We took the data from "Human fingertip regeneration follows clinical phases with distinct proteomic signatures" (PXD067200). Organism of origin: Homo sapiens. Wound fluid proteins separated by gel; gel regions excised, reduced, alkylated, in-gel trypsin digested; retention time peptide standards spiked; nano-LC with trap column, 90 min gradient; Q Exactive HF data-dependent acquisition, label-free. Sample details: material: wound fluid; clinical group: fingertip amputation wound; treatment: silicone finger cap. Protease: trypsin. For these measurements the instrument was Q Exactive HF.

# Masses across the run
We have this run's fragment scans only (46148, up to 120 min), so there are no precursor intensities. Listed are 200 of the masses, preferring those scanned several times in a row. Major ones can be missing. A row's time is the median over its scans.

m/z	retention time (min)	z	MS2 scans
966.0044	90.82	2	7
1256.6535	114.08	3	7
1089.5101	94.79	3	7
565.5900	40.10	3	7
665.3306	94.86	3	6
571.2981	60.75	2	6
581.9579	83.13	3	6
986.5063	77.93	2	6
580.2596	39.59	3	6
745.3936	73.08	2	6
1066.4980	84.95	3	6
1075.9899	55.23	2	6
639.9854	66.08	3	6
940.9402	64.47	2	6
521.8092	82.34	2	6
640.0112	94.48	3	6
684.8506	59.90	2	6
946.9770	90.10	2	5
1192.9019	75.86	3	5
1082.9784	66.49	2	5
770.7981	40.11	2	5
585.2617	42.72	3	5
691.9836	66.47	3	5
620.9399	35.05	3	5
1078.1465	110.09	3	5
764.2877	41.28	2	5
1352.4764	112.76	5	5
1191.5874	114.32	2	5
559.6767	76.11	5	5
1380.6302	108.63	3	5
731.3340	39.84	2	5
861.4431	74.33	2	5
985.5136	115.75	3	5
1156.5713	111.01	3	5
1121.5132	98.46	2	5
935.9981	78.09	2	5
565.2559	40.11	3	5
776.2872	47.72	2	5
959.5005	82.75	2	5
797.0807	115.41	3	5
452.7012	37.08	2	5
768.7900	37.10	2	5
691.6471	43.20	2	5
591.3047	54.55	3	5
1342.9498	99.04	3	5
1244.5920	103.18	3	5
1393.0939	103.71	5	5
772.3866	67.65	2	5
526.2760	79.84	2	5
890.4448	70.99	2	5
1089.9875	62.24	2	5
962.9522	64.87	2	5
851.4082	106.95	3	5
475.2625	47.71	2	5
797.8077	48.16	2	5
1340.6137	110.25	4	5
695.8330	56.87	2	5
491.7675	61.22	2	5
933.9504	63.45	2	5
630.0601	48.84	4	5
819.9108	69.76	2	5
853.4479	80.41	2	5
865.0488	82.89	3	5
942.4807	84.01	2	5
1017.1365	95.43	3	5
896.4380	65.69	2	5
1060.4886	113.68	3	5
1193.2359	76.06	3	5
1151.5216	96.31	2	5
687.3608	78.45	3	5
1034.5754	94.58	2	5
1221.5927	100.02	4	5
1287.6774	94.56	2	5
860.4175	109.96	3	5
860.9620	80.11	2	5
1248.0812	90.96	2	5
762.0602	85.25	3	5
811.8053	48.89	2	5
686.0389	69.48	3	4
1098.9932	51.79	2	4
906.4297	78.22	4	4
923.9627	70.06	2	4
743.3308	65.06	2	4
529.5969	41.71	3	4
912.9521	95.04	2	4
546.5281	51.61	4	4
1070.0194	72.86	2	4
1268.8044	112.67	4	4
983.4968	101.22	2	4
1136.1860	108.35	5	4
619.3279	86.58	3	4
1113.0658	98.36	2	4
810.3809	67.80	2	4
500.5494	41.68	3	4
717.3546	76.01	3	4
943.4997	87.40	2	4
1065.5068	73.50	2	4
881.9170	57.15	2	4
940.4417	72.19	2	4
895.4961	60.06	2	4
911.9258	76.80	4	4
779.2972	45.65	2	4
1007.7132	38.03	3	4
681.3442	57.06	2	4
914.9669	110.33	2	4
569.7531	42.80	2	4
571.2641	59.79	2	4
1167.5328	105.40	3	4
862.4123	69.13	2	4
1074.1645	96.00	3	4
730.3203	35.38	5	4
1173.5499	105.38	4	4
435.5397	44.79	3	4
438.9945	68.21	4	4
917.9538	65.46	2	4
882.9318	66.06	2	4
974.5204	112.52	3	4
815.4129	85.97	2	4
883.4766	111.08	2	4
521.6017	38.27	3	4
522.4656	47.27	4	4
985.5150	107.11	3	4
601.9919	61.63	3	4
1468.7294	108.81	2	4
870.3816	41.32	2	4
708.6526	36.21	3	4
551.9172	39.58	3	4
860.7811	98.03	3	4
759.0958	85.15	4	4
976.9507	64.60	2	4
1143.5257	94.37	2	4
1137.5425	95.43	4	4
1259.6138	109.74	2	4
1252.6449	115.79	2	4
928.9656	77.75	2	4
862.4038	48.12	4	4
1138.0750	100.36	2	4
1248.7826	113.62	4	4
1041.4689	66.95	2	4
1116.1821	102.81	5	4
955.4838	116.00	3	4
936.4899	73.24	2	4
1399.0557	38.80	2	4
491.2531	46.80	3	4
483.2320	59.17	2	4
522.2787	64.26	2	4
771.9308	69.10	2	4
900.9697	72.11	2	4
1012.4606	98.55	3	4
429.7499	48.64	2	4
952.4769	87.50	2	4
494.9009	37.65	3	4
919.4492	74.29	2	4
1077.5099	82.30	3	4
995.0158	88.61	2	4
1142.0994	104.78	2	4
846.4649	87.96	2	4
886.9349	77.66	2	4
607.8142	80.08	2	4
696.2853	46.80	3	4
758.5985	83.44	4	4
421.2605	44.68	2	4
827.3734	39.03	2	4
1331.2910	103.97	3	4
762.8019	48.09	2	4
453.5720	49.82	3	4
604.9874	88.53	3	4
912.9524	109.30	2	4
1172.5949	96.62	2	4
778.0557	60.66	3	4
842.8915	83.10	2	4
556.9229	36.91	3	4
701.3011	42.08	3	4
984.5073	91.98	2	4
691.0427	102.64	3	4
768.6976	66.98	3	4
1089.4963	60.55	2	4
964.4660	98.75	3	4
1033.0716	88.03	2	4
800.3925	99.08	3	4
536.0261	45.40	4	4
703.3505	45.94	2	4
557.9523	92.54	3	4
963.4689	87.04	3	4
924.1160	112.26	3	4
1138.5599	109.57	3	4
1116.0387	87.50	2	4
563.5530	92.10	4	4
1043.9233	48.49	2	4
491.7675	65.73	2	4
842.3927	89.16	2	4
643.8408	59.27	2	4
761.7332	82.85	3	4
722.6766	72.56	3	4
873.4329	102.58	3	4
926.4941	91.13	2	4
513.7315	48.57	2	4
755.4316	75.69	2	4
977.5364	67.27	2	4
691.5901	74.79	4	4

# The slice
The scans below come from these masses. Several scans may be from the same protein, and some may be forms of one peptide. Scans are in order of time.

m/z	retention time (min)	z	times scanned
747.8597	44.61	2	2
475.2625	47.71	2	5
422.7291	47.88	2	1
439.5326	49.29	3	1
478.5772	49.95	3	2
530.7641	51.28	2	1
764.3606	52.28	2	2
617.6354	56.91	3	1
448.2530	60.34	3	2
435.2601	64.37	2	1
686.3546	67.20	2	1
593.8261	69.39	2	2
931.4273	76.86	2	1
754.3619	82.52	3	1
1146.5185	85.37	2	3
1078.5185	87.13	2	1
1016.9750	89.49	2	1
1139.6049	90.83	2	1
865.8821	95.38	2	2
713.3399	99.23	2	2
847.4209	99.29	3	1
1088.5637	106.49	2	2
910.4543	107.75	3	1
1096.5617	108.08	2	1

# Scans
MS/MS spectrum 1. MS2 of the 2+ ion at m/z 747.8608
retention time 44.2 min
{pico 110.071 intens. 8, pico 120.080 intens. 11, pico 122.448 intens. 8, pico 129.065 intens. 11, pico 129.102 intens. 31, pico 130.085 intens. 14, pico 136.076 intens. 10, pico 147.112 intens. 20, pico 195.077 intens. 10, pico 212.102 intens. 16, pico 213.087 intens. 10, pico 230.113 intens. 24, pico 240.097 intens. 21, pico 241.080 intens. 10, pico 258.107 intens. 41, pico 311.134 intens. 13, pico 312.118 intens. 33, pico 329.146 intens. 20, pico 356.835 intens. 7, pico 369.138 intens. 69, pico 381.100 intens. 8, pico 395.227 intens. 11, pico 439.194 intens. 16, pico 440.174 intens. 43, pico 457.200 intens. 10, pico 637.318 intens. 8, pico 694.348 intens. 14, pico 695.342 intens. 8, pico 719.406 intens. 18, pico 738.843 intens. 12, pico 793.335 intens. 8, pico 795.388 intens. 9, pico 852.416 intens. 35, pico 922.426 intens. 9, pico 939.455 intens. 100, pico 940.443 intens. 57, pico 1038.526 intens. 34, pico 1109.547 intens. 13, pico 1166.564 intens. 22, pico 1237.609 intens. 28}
Ranked matches: unidentified

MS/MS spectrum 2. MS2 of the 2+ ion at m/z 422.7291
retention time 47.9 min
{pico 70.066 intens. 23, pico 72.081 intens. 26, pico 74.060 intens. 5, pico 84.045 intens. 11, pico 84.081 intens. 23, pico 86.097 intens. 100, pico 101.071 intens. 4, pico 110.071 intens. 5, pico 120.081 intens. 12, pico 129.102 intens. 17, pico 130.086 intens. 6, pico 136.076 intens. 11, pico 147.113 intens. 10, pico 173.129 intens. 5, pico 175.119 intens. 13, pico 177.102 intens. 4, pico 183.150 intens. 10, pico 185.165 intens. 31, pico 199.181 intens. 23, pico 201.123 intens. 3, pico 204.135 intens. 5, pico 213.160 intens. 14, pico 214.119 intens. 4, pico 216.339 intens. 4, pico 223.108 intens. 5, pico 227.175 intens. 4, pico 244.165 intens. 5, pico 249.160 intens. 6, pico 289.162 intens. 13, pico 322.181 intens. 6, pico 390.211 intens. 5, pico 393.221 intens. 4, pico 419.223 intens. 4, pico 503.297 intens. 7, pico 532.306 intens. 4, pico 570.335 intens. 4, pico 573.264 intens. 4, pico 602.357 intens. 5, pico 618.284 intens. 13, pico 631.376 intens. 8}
Ranked matches:
* LLDVDNR 20%
* LLEEANR 5%
* other 75%
The evidence is split between these peptides.
Fragment ions, assuming the first: 175.119 y1, 289.162 y2, 618.284 y5, 227.175 b2, 199.181 a2, 72.081 imm V, 86.097 imm L/I

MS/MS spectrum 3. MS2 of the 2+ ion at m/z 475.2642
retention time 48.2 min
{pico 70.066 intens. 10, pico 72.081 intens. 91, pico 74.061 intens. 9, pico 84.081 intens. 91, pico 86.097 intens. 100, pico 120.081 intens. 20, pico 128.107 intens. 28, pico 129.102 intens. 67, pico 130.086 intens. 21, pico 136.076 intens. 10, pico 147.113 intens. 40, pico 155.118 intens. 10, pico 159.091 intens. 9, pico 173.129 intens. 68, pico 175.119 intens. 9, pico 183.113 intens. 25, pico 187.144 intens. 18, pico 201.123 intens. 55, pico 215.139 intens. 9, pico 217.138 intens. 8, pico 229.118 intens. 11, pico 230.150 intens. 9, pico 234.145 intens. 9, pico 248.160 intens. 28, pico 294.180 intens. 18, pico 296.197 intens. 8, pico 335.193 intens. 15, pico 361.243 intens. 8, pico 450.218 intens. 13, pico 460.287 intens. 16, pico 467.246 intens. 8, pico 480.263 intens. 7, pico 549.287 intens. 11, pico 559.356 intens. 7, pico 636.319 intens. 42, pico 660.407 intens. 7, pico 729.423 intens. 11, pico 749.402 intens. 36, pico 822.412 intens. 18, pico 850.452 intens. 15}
Ranked matches:
* VTISVDTSK 99%
Fragment ions: 147.113 y1, 234.145 y2, 335.193 y3, 450.218 y4, 549.287 y5, 636.319 y6, 749.402 y7, 850.452 y8, 201.123 b2, 129.102 y1-H2O, 130.086 y1-NH3, 183.113 b2-H2O, 296.197 b3-H2O, 173.129 a2, 187.144 int(TI-CO), 215.139 int(TI), 72.081 imm V, 74.061 imm T, 84.081 imm K-NH3, 86.097 imm L/I

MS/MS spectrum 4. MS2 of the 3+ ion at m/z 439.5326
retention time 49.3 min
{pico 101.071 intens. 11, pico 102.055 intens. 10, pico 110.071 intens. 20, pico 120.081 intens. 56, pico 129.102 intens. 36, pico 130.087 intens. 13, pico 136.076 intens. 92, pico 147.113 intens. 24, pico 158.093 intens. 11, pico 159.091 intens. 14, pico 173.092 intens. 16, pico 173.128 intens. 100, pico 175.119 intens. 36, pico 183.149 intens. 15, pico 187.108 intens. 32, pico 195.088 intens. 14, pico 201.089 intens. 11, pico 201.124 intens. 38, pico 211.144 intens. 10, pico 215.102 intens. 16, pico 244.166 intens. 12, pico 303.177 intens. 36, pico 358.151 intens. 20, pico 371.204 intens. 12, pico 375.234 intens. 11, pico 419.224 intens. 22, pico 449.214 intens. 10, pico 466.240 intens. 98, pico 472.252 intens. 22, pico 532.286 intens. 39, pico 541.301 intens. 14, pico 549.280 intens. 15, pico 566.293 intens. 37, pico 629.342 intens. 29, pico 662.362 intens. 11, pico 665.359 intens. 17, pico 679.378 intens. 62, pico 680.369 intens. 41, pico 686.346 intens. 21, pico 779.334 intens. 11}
Ranked matches:
* GHYFC[Carbamidomethyl]SVYGAR 99%
Fragment ions: 175.119 y1, 303.177 y3, 466.240 y4, 195.088 b2, 358.151 b3, 158.093 y1-NH3, 449.214 y4-NH3, 110.071 imm H, 120.081 imm F, 136.076 imm Y
Further peaks fit a co-eluting peptide: RVDTVDPPYPR (3+), giving 371.204 b3, 472.252 b4, 532.286 y4, 629.342 y5, 686.346 b6

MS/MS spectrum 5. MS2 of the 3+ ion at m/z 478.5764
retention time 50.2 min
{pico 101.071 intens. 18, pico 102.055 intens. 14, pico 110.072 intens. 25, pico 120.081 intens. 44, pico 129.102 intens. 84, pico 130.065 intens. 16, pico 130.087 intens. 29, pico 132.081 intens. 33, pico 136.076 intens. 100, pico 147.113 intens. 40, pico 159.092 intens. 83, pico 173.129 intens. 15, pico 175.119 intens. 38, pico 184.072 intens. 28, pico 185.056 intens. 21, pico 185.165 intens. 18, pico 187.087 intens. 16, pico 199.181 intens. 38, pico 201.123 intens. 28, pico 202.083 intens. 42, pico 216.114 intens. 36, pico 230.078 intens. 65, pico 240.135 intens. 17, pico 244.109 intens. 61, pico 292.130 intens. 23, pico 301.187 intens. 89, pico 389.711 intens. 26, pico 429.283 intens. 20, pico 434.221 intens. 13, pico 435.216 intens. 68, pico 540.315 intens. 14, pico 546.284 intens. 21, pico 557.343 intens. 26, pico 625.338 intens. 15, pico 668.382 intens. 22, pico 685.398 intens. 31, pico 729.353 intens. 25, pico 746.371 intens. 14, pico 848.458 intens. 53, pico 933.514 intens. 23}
Ranked matches:
* NDLGWYQQKPGK 99%
Fragment ions: 147.113 y1, 301.187 y3, 429.283 y4, 557.343 y5, 685.398 y6, 848.458 y7, 546.284 y9^2, 230.078 b2, 129.102 y1-H2O, 130.087 y1-NH3, 540.315 y5-NH3, 668.382 y6-NH3, 202.083 a2, 216.114 int(GW-CO), 244.109 int(GW), 292.130 int(YQ), 101.071 imm Q, 136.076 imm Y, 159.092 imm W

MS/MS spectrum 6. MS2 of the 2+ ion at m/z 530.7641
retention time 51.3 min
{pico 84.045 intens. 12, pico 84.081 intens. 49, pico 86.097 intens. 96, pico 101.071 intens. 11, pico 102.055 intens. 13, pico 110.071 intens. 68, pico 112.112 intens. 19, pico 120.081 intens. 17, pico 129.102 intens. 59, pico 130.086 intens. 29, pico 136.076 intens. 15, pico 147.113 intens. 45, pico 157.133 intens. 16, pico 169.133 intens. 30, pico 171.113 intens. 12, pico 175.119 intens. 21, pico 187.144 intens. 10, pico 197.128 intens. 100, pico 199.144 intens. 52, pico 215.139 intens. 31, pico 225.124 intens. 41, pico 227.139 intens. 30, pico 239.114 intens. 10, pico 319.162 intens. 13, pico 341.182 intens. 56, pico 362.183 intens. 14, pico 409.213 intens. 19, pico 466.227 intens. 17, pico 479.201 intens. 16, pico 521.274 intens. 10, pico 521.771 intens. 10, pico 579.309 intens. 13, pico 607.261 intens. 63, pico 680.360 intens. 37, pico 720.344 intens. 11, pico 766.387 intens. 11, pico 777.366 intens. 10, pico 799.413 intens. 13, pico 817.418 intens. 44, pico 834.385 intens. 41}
Ranked matches:
* [Delta:H(2)C(2)]-LSGGLGAGSC[Carbamidomethyl]R 85%
* other 15%
Fragment ions: 175.119 y1, 479.201 y4, 607.261 y6, 720.344 y7, 777.366 y8, 834.385 y9, 227.139 b2, 341.182 b4, 112.112 a1, 199.144 a2, 86.097 imm L/I

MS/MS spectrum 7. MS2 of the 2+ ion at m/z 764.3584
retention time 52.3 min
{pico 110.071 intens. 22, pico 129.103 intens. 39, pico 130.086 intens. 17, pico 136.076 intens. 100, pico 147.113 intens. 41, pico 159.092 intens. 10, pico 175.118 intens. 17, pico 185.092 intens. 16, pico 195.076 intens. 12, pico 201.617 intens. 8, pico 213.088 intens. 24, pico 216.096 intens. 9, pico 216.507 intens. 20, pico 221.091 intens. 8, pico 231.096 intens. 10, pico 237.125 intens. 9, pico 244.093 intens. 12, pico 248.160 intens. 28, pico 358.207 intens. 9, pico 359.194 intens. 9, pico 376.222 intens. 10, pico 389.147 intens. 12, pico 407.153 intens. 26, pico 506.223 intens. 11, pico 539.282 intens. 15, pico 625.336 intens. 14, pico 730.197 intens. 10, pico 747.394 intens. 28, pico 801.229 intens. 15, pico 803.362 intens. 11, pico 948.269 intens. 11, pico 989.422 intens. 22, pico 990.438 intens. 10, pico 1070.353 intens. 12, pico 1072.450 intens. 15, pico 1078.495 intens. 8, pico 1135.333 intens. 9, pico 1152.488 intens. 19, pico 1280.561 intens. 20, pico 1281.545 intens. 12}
Ranked matches:
* [Acetyl]-SRTEAESWYQTK 30%
* other 70%
Fragment ions: 147.113 y1, 248.160 y2, 376.222 y3, 539.282 y4, 803.362 b7, 989.422 b8, 1152.488 b9, 1280.561 b10, 129.103 y1-H2O, 130.086 y1-NH3, 358.207 y3-H2O, 359.194 y3-NH3, 213.088 int(TE-H2O), 231.096 int(TE), 136.076 imm Y, 159.092 imm W

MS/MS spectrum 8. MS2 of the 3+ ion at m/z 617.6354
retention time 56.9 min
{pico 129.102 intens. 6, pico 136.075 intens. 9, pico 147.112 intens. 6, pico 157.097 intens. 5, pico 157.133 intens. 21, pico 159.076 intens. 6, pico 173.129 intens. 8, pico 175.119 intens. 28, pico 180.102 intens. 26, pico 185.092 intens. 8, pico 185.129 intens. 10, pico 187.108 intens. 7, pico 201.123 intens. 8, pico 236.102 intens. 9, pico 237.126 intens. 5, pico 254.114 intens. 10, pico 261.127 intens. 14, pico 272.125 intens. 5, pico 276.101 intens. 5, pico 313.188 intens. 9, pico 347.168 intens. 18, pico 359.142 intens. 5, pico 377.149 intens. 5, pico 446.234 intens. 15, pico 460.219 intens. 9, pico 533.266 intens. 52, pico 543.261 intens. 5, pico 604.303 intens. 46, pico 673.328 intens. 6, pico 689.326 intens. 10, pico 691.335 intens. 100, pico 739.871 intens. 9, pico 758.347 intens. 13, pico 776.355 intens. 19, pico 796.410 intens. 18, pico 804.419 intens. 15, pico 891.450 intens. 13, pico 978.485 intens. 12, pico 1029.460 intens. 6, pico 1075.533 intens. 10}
Ranked matches:
* AIQM[Oxidation]TQSPSSLSASVGDR 99%
Fragment ions: 175.119 y1, 347.168 y3, 446.234 y4, 533.266 y5, 604.303 y6, 691.335 y7, 804.419 y8, 891.450 y9, 978.485 y10, 1075.533 y11, 185.129 b2, 313.188 b3, 460.219 b4, 689.326 b6, 776.355 b7, 673.328 y7-H2O, 543.261 b5-H2O, 758.347 b7-H2O, 1029.460 b10-H2O, 157.133 a2, 129.102 int(VG-CO), 157.097 int(VG), 159.076 int(SA), 173.129 int(SL-CO), 185.092 int(SP), 187.108 int(SV), 201.123 int(SL), 254.114 int(SPS-H2O), 272.125 int(SPS), 276.101 int(QM[Oxidation]), 377.149 int(QM[Oxidation]T)

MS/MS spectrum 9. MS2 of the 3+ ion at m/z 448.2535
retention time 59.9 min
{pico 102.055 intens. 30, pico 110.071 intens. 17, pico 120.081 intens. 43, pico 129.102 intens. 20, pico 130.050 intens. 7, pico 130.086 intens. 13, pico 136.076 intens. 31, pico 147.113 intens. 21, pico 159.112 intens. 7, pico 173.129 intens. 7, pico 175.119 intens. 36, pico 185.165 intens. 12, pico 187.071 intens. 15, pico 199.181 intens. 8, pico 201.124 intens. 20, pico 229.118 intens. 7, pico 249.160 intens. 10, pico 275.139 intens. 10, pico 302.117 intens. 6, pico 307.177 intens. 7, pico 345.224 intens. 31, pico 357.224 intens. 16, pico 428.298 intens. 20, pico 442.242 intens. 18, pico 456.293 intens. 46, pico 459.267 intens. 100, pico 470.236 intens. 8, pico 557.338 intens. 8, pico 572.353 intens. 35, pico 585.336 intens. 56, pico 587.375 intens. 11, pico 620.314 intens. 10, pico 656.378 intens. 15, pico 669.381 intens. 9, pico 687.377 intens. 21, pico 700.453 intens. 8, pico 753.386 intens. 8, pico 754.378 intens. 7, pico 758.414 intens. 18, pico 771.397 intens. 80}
Ranked matches:
* RLSVEADINGLR 99%
Fragment ions: 175.119 y1, 345.224 y3, 459.267 y4, 572.353 y5, 687.377 y6, 758.414 y7, 357.224 b3, 456.293 b4, 585.336 b5, 656.378 b6, 771.397 b7, 753.386 b7-H2O, 754.378 b7-NH3, 428.298 a4, 557.338 a5, 173.129 int(LS-CO), 187.071 int(AD), 201.124 int(LS), 229.118 int(VE), 102.055 imm E

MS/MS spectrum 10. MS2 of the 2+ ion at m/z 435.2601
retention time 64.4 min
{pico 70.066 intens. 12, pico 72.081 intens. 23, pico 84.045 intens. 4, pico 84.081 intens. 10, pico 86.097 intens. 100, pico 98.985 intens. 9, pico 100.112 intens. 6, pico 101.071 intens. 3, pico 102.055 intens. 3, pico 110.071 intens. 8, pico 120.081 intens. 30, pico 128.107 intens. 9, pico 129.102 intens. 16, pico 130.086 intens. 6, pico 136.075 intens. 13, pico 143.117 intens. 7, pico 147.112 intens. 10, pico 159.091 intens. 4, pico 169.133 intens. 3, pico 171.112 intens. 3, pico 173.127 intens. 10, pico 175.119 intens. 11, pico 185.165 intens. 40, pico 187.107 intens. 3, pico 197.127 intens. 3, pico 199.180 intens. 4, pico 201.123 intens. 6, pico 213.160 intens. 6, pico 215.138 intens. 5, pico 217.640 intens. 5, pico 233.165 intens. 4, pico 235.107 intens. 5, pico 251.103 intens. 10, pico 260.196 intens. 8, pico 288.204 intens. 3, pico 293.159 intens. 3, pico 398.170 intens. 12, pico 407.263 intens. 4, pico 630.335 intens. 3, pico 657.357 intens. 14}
Ranked matches:
* LVSYFIK 50%
* other 50%
Fragment ions: 147.112 y1, 260.196 y2, 407.263 y3, 657.357 y5, 213.160 b2, 129.102 y1-H2O, 130.086 y1-NH3, 185.165 a2, 187.107 int(VS), 251.103 int(SY), 398.170 int(SYF), 72.081 imm V, 84.081 imm K-NH3, 86.097 imm L/I, 120.081 imm F, 136.075 imm Y

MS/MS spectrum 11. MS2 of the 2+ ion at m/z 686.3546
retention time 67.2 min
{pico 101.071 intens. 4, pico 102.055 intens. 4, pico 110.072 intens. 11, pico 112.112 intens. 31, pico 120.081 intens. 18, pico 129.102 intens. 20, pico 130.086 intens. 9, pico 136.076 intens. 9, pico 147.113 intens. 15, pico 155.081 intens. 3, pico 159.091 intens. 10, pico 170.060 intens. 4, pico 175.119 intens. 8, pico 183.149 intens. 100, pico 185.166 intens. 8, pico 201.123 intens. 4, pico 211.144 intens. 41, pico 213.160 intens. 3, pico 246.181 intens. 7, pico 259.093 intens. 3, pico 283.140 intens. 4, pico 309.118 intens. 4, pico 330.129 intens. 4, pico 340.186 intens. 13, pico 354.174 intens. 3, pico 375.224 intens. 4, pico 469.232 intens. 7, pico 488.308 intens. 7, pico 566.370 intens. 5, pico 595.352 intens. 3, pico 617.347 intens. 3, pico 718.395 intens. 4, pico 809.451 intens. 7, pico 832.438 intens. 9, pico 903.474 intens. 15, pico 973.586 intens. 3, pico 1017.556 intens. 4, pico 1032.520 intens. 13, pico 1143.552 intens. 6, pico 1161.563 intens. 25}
Ranked matches:
* [Delta:H(2)C(2)]-ALEEANTELEVK 80%
* other 20%
Fragment ions: 147.113 y1, 246.181 y2, 375.224 y3, 488.308 y4, 617.347 y5, 718.395 y6, 832.438 y7, 903.474 y8, 1032.520 y9, 1161.563 y10, 211.144 b2, 340.186 b3, 469.232 b4, 129.102 y1-H2O, 130.086 y1-NH3, 1143.552 y10-H2O, 183.149 a2, 259.093 int(EE), 330.129 int(EEA), 102.055 imm E

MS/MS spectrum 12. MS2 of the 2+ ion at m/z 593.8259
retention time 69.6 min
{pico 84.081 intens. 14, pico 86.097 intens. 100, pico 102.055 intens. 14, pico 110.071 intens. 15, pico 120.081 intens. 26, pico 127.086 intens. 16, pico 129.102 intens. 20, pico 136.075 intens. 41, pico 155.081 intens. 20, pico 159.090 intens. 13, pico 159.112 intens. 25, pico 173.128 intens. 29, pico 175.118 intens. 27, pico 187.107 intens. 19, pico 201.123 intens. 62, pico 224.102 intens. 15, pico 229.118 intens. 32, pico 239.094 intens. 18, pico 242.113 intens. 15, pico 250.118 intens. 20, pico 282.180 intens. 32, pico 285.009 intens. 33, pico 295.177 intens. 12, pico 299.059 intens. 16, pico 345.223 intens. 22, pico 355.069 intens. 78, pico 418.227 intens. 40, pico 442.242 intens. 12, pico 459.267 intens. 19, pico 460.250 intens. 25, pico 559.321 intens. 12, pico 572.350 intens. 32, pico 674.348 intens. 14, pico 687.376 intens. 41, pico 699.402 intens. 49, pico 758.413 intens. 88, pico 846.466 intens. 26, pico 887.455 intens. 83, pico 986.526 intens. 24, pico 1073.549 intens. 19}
Relative to scan 9, the neutral mass is about 156.10 Da lighter. The peaks in common include scan 9's y1, y3, y4, y5, y6 and y7. Moved by the same mass: scan 9's b3 to 201.123 (b2 here).
Ranked matches:
* LSVEADINGLR 99%
Fragment ions: 175.118 y1, 345.223 y3, 459.267 y4, 572.350 y5, 687.376 y6, 758.413 y7, 887.455 y8, 986.526 y9, 1073.549 y10, 201.123 b2, 442.242 y4-NH3, 282.180 b3-H2O, 173.128 a2, 159.112 int(SV-CO), 187.107 int(SV), 229.118 int(VE), 86.097 imm L/I, 102.055 imm E

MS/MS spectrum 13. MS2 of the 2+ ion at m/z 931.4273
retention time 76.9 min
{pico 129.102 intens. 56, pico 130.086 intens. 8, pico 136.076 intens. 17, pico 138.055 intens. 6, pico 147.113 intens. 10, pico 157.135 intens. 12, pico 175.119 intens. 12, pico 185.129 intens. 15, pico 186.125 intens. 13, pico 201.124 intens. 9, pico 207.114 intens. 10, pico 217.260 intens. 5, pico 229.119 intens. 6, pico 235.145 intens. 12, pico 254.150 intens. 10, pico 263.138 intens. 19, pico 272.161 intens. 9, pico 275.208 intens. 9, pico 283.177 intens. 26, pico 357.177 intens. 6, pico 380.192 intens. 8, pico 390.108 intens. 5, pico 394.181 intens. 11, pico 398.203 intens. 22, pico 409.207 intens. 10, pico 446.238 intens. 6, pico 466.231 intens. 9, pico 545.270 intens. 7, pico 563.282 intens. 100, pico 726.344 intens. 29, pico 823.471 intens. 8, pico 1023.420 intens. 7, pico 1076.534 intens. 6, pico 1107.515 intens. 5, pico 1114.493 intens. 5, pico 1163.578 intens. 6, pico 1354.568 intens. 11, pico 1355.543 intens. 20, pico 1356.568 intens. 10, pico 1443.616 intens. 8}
Ranked matches:
* IASFSQNC[Carbamidomethyl]DIYPGKDF 99%
Fragment ions: 409.207 y3, 466.231 y4, 563.282 y5, 726.344 y6, 1114.493 y9, 1356.568 y11, 1443.616 y12, 185.129 b2, 272.161 b3, 1023.420 b9, 545.270 y5-H2O, 254.150 b3-H2O, 157.135 a2, 186.125 int(GK), 201.124 int(DI-CO), 229.119 int(DI), 283.177 int(PGK), 390.108 int(NC[Carbamidomethyl]D), 398.203 int(PGKD), 446.238 int(YPGK), 136.076 imm Y

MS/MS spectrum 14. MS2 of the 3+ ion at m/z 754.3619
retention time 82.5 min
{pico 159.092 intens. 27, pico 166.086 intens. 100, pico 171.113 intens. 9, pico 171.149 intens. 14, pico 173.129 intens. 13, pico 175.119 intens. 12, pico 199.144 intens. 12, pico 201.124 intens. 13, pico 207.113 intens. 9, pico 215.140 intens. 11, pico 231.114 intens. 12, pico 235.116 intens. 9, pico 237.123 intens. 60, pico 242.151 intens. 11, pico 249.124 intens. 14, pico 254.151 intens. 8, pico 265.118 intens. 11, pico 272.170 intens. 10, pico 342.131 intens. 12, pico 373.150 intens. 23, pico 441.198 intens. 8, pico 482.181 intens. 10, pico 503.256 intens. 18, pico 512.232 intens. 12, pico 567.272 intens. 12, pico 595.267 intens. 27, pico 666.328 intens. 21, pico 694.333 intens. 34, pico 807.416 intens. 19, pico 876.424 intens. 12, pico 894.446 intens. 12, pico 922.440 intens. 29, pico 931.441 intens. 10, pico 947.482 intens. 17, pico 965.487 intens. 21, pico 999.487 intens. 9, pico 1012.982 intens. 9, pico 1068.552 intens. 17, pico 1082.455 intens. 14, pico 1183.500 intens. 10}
Ranked matches:
* C[Carbamidomethyl]SPHLVLSALTSDNHGATYAF 99%
Fragment ions: 166.086 y1, 237.123 y2, 1082.455 y10, 1183.500 y11, 482.181 b4, 595.267 b5, 694.333 b6, 807.416 b7, 894.446 b8, 965.487 b9, 931.441 b18^2, 1012.982 b19^2, 947.482 b9-H2O, 922.440 b18-H2O^2, 567.272 a5, 173.129 int(LS-CO), 201.124 int(LS), 215.140 int(LT), 265.118 int(TY)

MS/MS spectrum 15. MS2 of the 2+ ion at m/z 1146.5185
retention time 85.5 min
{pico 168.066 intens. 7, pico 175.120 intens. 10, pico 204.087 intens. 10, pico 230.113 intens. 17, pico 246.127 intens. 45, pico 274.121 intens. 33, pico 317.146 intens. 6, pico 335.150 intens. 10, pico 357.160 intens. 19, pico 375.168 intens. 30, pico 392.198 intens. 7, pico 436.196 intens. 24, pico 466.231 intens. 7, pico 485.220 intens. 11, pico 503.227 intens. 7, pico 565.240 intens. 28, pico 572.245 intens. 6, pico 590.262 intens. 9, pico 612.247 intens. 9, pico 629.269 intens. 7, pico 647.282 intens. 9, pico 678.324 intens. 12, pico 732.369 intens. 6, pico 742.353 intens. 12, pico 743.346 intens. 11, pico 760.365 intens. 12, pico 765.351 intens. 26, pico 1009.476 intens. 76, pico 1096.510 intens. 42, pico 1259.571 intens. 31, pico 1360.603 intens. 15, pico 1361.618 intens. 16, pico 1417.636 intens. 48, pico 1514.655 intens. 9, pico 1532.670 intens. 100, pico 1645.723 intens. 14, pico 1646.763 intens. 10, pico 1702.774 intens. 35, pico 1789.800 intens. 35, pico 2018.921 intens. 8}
Ranked matches:
* C[Carbamidomethyl]LTQSGIN[Deamidated]GTYSPFSLETC[Carbamidomethyl]R 99%
Fragment ions: 175.120 y1, 335.150 y2, 436.196 y3, 565.240 y4, 678.324 y5, 765.351 y6, 1009.476 y8, 1096.510 y9, 1259.571 y10, 1360.603 y11, 1417.636 y12, 1532.670 y13, 1702.774 y15, 1789.800 y16, 2018.921 y18, 274.121 b2, 375.168 b3, 503.227 b4, 590.262 b5, 647.282 b6, 760.365 b7, 1514.655 y13-H2O, 357.160 b3-H2O, 485.220 b4-H2O, 572.245 b5-H2O, 629.269 b6-H2O, 742.353 b7-H2O, 743.346 b7-NH3, 246.127 a2, 732.369 a7, 230.113 int(TQ), 317.146 int(TQS), 1361.618 y11 isotope

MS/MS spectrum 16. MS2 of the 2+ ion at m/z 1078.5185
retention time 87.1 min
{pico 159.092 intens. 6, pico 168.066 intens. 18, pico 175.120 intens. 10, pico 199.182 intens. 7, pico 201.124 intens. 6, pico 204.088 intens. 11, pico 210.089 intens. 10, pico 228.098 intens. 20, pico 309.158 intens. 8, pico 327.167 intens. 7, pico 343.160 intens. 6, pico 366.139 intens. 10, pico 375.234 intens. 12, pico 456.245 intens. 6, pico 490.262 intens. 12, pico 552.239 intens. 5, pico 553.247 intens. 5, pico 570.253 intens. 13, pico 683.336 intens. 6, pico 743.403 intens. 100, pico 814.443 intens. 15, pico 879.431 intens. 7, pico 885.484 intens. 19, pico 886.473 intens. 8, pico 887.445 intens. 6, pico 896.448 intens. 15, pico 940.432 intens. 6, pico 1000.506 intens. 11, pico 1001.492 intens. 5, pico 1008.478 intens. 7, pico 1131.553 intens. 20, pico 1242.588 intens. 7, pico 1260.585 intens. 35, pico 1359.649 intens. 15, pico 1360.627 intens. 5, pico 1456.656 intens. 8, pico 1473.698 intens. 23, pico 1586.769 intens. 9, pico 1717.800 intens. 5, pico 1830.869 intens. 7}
Ranked matches:
* [Acetyl]-GQVGGEINVEMDAAPGVDLSR 75%
* other 25%
Fragment ions: 175.120 y1, 375.234 y3, 490.262 y4, 743.403 y7, 814.443 y8, 885.484 y9, 1000.506 y10, 1131.553 y11, 1260.585 y12, 1359.649 y13, 1473.698 y14, 1586.769 y15, 228.098 b2, 327.167 b3, 570.253 b6, 683.336 b7, 896.448 b9, 1242.588 y12-H2O, 1456.656 y14-NH3, 210.089 b2-H2O, 309.158 b3-H2O, 552.239 b6-H2O, 879.431 b9-NH3, 1008.478 b10-NH3, 201.124 int(LS), 343.160 int(NVE), 456.245 int(EINV)

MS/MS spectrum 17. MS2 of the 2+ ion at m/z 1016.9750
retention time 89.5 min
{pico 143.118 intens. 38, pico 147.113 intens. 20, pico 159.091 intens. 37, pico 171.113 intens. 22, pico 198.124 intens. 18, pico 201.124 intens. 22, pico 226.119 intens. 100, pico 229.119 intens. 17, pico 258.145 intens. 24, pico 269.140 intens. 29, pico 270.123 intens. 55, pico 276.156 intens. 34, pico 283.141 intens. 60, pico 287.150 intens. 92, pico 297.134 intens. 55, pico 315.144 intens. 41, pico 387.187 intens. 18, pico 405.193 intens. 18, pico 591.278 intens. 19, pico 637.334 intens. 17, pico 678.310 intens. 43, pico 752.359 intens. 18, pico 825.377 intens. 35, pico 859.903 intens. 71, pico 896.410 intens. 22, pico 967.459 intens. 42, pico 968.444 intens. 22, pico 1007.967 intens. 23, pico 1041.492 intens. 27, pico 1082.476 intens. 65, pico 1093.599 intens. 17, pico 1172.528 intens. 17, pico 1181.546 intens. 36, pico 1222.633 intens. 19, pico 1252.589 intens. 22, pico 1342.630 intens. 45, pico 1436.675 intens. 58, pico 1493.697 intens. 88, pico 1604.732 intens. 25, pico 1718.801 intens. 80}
Ranked matches:
* QWPQGPSAVDAAFSWEEK 99%
Fragment ions: 147.113 y1, 276.156 y2, 405.193 y3, 591.278 y4, 678.310 y5, 825.377 y6, 896.410 y7, 967.459 y8, 1082.476 y9, 1181.546 y10, 1252.589 y11, 1436.675 y13, 1493.697 y14, 1718.801 y16, 859.903 y16^2, 315.144 b2, 258.145 y2-H2O, 387.187 y3-H2O, 1604.732 y15-NH3, 297.134 b2-H2O, 287.150 a2, 1007.967 p-H2O^2, 143.118 int(AV-CO), 171.113 int(AV), 198.124 int(PQ-CO), 226.119 int(PQ), 283.141 int(PQG), 159.091 imm W

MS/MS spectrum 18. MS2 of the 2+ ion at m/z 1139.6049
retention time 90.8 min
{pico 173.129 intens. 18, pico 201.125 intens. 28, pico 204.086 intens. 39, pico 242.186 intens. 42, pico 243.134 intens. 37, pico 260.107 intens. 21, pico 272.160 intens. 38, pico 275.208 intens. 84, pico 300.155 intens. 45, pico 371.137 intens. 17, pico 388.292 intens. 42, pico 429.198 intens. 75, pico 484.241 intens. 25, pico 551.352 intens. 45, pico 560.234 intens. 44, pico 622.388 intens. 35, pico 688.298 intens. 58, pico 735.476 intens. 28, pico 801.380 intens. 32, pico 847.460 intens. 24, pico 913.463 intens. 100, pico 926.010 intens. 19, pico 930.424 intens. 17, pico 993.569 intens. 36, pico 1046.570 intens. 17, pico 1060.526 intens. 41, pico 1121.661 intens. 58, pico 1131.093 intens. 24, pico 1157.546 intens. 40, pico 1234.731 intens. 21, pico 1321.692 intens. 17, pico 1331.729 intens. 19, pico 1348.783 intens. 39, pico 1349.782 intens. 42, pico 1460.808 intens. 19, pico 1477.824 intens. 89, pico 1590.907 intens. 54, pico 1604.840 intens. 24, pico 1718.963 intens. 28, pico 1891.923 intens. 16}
Ranked matches:
* ADLEMQIENLKEELAYLKK 99%
Fragment ions: 275.208 y2, 388.292 y3, 551.352 y4, 622.388 y5, 735.476 y6, 993.569 y8, 1121.661 y9, 1234.731 y10, 1348.783 y11, 1477.824 y12, 1590.907 y13, 1718.963 y14, 1046.570 y17^2, 300.155 b3, 429.198 b4, 560.234 b5, 688.298 b6, 801.380 b7, 930.424 b8, 1157.546 b10, 1460.808 y12-NH3, 272.160 a3, 1131.093 p-NH3^2, 242.186 int(LK), 243.134 int(LE), 260.107 int(MQ), 1349.782 y11 isotope

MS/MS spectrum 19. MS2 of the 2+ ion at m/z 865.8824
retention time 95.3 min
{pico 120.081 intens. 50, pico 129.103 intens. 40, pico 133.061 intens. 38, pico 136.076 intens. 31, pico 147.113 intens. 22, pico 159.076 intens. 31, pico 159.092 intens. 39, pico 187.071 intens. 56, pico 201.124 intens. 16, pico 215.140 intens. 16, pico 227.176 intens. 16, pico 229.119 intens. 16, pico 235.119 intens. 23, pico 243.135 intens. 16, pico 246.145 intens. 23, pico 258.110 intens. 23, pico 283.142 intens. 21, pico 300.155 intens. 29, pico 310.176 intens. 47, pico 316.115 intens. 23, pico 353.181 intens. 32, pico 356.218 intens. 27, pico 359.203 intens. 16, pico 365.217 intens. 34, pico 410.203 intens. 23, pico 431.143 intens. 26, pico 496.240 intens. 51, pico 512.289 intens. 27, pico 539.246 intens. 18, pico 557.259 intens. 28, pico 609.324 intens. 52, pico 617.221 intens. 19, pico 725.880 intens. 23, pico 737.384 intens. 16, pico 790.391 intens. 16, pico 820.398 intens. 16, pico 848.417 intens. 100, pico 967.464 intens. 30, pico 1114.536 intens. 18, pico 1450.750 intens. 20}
Ranked matches:
* DAEDWFFSKTEELN 99%
Fragment ions: 133.061 y1, 246.145 y2, 820.398 y7, 967.464 y8, 1114.536 y9, 187.071 b2, 316.115 b3, 431.143 b4, 617.221 b5, 229.119 y2-NH3, 159.076 a2, 120.081 imm F, 159.092 imm W

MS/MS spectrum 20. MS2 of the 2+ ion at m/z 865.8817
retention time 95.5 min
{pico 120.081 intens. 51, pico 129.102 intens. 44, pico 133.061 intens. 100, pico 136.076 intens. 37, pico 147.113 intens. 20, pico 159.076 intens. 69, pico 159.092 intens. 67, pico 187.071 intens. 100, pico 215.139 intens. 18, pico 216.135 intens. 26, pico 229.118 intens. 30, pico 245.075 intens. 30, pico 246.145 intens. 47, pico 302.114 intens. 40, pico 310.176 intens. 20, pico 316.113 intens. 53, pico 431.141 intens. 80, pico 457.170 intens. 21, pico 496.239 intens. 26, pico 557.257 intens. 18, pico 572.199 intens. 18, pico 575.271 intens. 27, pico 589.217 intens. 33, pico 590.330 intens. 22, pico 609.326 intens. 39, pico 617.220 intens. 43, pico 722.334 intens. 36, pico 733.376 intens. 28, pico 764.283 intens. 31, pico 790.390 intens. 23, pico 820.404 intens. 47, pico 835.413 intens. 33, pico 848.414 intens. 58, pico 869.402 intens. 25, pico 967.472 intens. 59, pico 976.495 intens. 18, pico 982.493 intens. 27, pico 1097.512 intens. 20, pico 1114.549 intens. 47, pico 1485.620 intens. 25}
Same precursor as scan 19 and at about the same time. The peaks in common include scan 19's b3, b4, b5, y1, y2, y7, y8 and y9.
Ranked matches:
* DAEDWFFSKTEELN 99%
Fragment ions: 133.061 y1, 246.145 y2, 733.376 y6, 820.404 y7, 967.472 y8, 1114.549 y9, 187.071 b2, 316.113 b3, 431.141 b4, 617.220 b5, 764.283 b6, 1485.620 b12, 229.118 y2-NH3, 1097.512 y9-NH3, 159.076 a2, 216.135 int(SK), 245.075 int(ED), 302.114 int(DW), 120.081 imm F, 159.092 imm W

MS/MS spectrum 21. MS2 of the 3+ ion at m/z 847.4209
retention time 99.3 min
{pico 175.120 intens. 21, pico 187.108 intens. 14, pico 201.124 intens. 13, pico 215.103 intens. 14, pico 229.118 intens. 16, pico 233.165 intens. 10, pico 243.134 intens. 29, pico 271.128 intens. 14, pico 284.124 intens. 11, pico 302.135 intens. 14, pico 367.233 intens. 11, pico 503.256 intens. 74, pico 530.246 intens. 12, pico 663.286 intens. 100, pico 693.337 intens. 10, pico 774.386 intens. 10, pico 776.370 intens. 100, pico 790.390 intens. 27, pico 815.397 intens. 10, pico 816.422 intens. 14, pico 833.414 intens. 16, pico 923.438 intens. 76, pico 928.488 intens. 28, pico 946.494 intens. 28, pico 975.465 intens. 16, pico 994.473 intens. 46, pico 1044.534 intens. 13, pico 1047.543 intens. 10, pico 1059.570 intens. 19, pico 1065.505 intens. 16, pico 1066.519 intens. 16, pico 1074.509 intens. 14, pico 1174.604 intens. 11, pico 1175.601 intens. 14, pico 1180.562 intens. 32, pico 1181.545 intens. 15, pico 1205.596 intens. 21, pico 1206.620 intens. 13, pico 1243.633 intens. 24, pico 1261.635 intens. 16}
Ranked matches:
* [Acetyl]-EVGTPHGIILDSVDAAFIC[Carbamidomethyl]PGSSR 35%
* other 65%
Fragment ions: 175.120 y1, 503.256 y5, 663.286 y6, 776.370 y7, 923.438 y8, 994.473 y9, 1065.505 y10, 271.128 b2, 833.414 b8, 946.494 b9, 1059.570 b10, 1174.604 b11, 1261.635 b12, 815.397 b8-H2O, 928.488 b9-H2O, 1243.633 b12-H2O, 243.134 a2, 187.108 int(SV), 201.124 int(LD-CO), 215.103 int(VD), 229.118 int(LD), 284.124 int(DSV-H2O), 302.135 int(DSV), 1175.601 b11 isotope

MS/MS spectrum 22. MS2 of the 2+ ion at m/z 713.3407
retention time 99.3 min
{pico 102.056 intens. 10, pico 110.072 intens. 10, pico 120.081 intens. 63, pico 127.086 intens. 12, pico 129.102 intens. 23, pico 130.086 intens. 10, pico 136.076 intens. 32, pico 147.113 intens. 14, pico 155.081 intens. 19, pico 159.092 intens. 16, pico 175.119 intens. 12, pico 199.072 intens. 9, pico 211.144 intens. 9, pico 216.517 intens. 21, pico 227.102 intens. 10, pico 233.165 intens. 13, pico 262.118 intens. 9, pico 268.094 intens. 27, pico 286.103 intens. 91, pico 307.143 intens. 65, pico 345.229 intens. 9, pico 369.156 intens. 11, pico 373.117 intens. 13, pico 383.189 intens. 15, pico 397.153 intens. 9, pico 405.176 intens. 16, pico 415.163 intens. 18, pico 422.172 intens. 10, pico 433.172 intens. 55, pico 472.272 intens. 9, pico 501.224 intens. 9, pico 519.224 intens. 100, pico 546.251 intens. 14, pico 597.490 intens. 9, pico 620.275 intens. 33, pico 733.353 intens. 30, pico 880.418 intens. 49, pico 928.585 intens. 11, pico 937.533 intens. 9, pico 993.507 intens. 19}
Ranked matches:
* [Acetyl]-ENFLFLTPDC[Carbamidomethyl]K 90%
Fragment ions: 147.113 y1, 307.143 y2, 422.172 y3, 519.224 y4, 620.275 y5, 733.353 y6, 880.418 y7, 993.507 y8, 286.103 b2, 433.172 b3, 546.251 b4, 129.102 y1-H2O, 130.086 y1-NH3, 268.094 b2-H2O, 415.163 b3-H2O, 405.176 a3, 262.118 int(NF), 373.117 int(PDC[Carbamidomethyl]), 102.056 imm E, 120.081 imm F

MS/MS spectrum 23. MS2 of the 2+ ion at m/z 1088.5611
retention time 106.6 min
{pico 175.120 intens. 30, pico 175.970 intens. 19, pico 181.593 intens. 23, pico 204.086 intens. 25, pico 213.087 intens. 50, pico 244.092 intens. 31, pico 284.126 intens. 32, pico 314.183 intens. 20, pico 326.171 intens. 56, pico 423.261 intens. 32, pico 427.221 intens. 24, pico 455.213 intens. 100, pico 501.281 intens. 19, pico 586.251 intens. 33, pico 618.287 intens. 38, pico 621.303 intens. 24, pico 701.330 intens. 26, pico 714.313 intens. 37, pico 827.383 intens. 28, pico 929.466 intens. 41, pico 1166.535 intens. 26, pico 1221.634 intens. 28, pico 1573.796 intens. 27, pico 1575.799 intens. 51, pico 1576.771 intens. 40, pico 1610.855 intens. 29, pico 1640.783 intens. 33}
Ranked matches:
* [Delta:H(2)C(2)]-ADLEMQIENLKEELAYLK 40%
* other 60%
Fragment ions: 423.261 y3, 213.087 b2, 326.171 b3, 455.213 b4, 586.251 b5, 714.313 b6, 1166.535 b10-NH3, 427.221 a4

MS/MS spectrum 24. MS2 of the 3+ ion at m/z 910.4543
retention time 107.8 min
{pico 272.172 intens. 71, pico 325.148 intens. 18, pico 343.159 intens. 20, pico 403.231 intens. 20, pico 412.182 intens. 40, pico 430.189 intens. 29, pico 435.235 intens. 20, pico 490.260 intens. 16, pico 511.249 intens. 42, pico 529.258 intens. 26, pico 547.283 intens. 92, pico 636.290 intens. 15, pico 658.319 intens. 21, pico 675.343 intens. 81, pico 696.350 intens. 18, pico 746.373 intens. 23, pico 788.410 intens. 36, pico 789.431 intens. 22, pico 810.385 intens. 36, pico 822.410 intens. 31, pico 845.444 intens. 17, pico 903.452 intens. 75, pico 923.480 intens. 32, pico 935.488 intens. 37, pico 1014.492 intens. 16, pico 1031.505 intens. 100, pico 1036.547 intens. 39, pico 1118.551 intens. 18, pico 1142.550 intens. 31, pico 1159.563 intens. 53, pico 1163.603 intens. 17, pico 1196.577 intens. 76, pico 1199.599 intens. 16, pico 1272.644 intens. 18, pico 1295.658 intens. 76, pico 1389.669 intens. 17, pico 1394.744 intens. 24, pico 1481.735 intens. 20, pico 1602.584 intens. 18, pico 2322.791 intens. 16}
Ranked matches:
* GKDNFLFITYEELQQDLQGSVER 99%
Fragment ions: 403.231 y3, 490.260 y4, 547.283 y5, 903.452 y8, 1031.505 y9, 1159.563 y10, 1272.644 y11, 675.343 b6, 822.410 b7, 935.488 b8, 1036.547 b9, 1199.599 b10, 1014.492 y9-NH3, 1142.550 y10-NH3, 658.319 b6-NH3

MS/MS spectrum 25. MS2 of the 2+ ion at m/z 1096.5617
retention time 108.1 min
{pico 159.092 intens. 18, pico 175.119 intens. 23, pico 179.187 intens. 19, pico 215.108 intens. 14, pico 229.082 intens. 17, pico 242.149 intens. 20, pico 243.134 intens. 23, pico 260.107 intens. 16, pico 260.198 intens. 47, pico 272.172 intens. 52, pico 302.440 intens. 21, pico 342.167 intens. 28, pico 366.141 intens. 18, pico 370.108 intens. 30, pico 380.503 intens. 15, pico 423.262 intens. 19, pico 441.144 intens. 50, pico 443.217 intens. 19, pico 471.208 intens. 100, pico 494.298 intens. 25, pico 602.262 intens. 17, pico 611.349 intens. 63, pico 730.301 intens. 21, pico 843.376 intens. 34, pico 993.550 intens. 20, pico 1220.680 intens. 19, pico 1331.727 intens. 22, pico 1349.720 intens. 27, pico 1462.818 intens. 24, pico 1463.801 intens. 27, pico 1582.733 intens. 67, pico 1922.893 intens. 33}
Ranked matches:
* [Acetyl]-ADLEMQIENLKEELAYLK 85%
* other 15%
Fragment ions: 260.198 y2, 423.262 y3, 494.298 y4, 993.550 y8, 1220.680 y10, 1349.720 y11, 1462.818 y12, 229.082 b2, 342.167 b3, 471.208 b4, 730.301 b6, 843.376 b7, 1331.727 y11-H2O, 443.217 a4, 242.149 int(QI), 243.134 int(LE), 260.107 int(MQ)

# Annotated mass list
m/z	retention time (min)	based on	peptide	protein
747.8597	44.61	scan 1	no label	-
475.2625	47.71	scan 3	VTISVDTSK	IGHV4-38-2 (or a close relative)
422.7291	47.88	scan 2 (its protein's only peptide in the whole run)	LLDVDNR (only a guess)	MT-CO2, if the peptide is right (rests on one peptide)
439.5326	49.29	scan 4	GHYFC[Carbamidomethyl]SVYGAR	DHRS1
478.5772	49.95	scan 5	NDLGWYQQKPGK	IGKV1-6 (or a close relative)
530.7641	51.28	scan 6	[Delta:H(2)C(2)]-LSGGLGAGSC[Carbamidomethyl]R	KRT17 (or a close relative)
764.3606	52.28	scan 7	[Acetyl]-SRTEAESWYQTK (only a guess)	KRT5 (or a close relative), if the peptide is right
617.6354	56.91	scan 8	AIQM[Oxidation]TQSPSSLSASVGDR	IGKV1-6
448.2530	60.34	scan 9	RLSVEADINGLR	KRT17 (or a close relative)
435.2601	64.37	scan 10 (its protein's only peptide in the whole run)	LVSYFIK (only a guess)	UPP1, if the peptide is right (rests on one peptide)
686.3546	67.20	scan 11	[Delta:H(2)C(2)]-ALEEANTELEVK (uncertain)	KRT17 (or a close relative), if the peptide is right
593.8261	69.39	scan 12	LSVEADINGLR	KRT17 (or a close relative)
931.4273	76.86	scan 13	IASFSQNC[Carbamidomethyl]DIYPGKDF	KNG1
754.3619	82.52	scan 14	C[Carbamidomethyl]SPHLVLSALTSDNHGATYAF	HPX
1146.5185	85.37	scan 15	C[Carbamidomethyl]LTQSGIN[Deamidated]GTYSPFSLETC[Carbamidomethyl]R	GCA
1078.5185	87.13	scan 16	[Acetyl]-GQVGGEINVEMDAAPGVDLSR (uncertain)	KRT17 (or a close relative), if the peptide is right
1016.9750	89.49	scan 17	QWPQGPSAVDAAFSWEEK	HPX
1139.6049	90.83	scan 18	ADLEMQIENLKEELAYLKK	KRT17 (or a close relative)
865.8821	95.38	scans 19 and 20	DAEDWFFSKTEELN	KRT17 (or a close relative)
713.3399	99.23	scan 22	[Acetyl]-ENFLFLTPDC[Carbamidomethyl]K	KNG1
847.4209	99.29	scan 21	[Acetyl]-EVGTPHGIILDSVDAAFIC[Carbamidomethyl]PGSSR (only a guess)	HPX, if the peptide is right
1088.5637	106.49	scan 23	[Delta:H(2)C(2)]-ADLEMQIENLKEELAYLK (only a guess)	KRT17 (or a close relative), if the peptide is right
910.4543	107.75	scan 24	GKDNFLFITYEELQQDLQGSVER	SULT2B1
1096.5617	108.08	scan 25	[Acetyl]-ADLEMQIENLKEELAYLK	KRT17 (or a close relative)

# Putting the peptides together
- Scans 5 and 8: 2 peptides of Immunoglobulin kappa variable 1-6 (IGKV1-6, A0A0C4DH72). These scans cover residues 23-40 and 53-64 of its 117 residues. 1 of the peptides could also come from a close relative.
- Scans 6, 9, 12, 18, 19, 20 and 25: 6 peptides of Keratin, type I cytoskeletal 17 (KRT17, Q04695). These scans cover residues 31-41, 180-191, 202-220 and 270-283 of its 432 residues. Scans 11, 16 and 23 may belong here too.
- Scans 13 and 22: 2 peptides of Kininogen-1 (KNG1, P01042). These scans cover residues 209-219 and 241-256 of its 644 residues.
- Scans 14 and 17: 2 peptides of Hemopexin (HPX, P02790). These scans cover residues 257-277 and 300-317 of its 462 residues. Scan 21 may belong here too.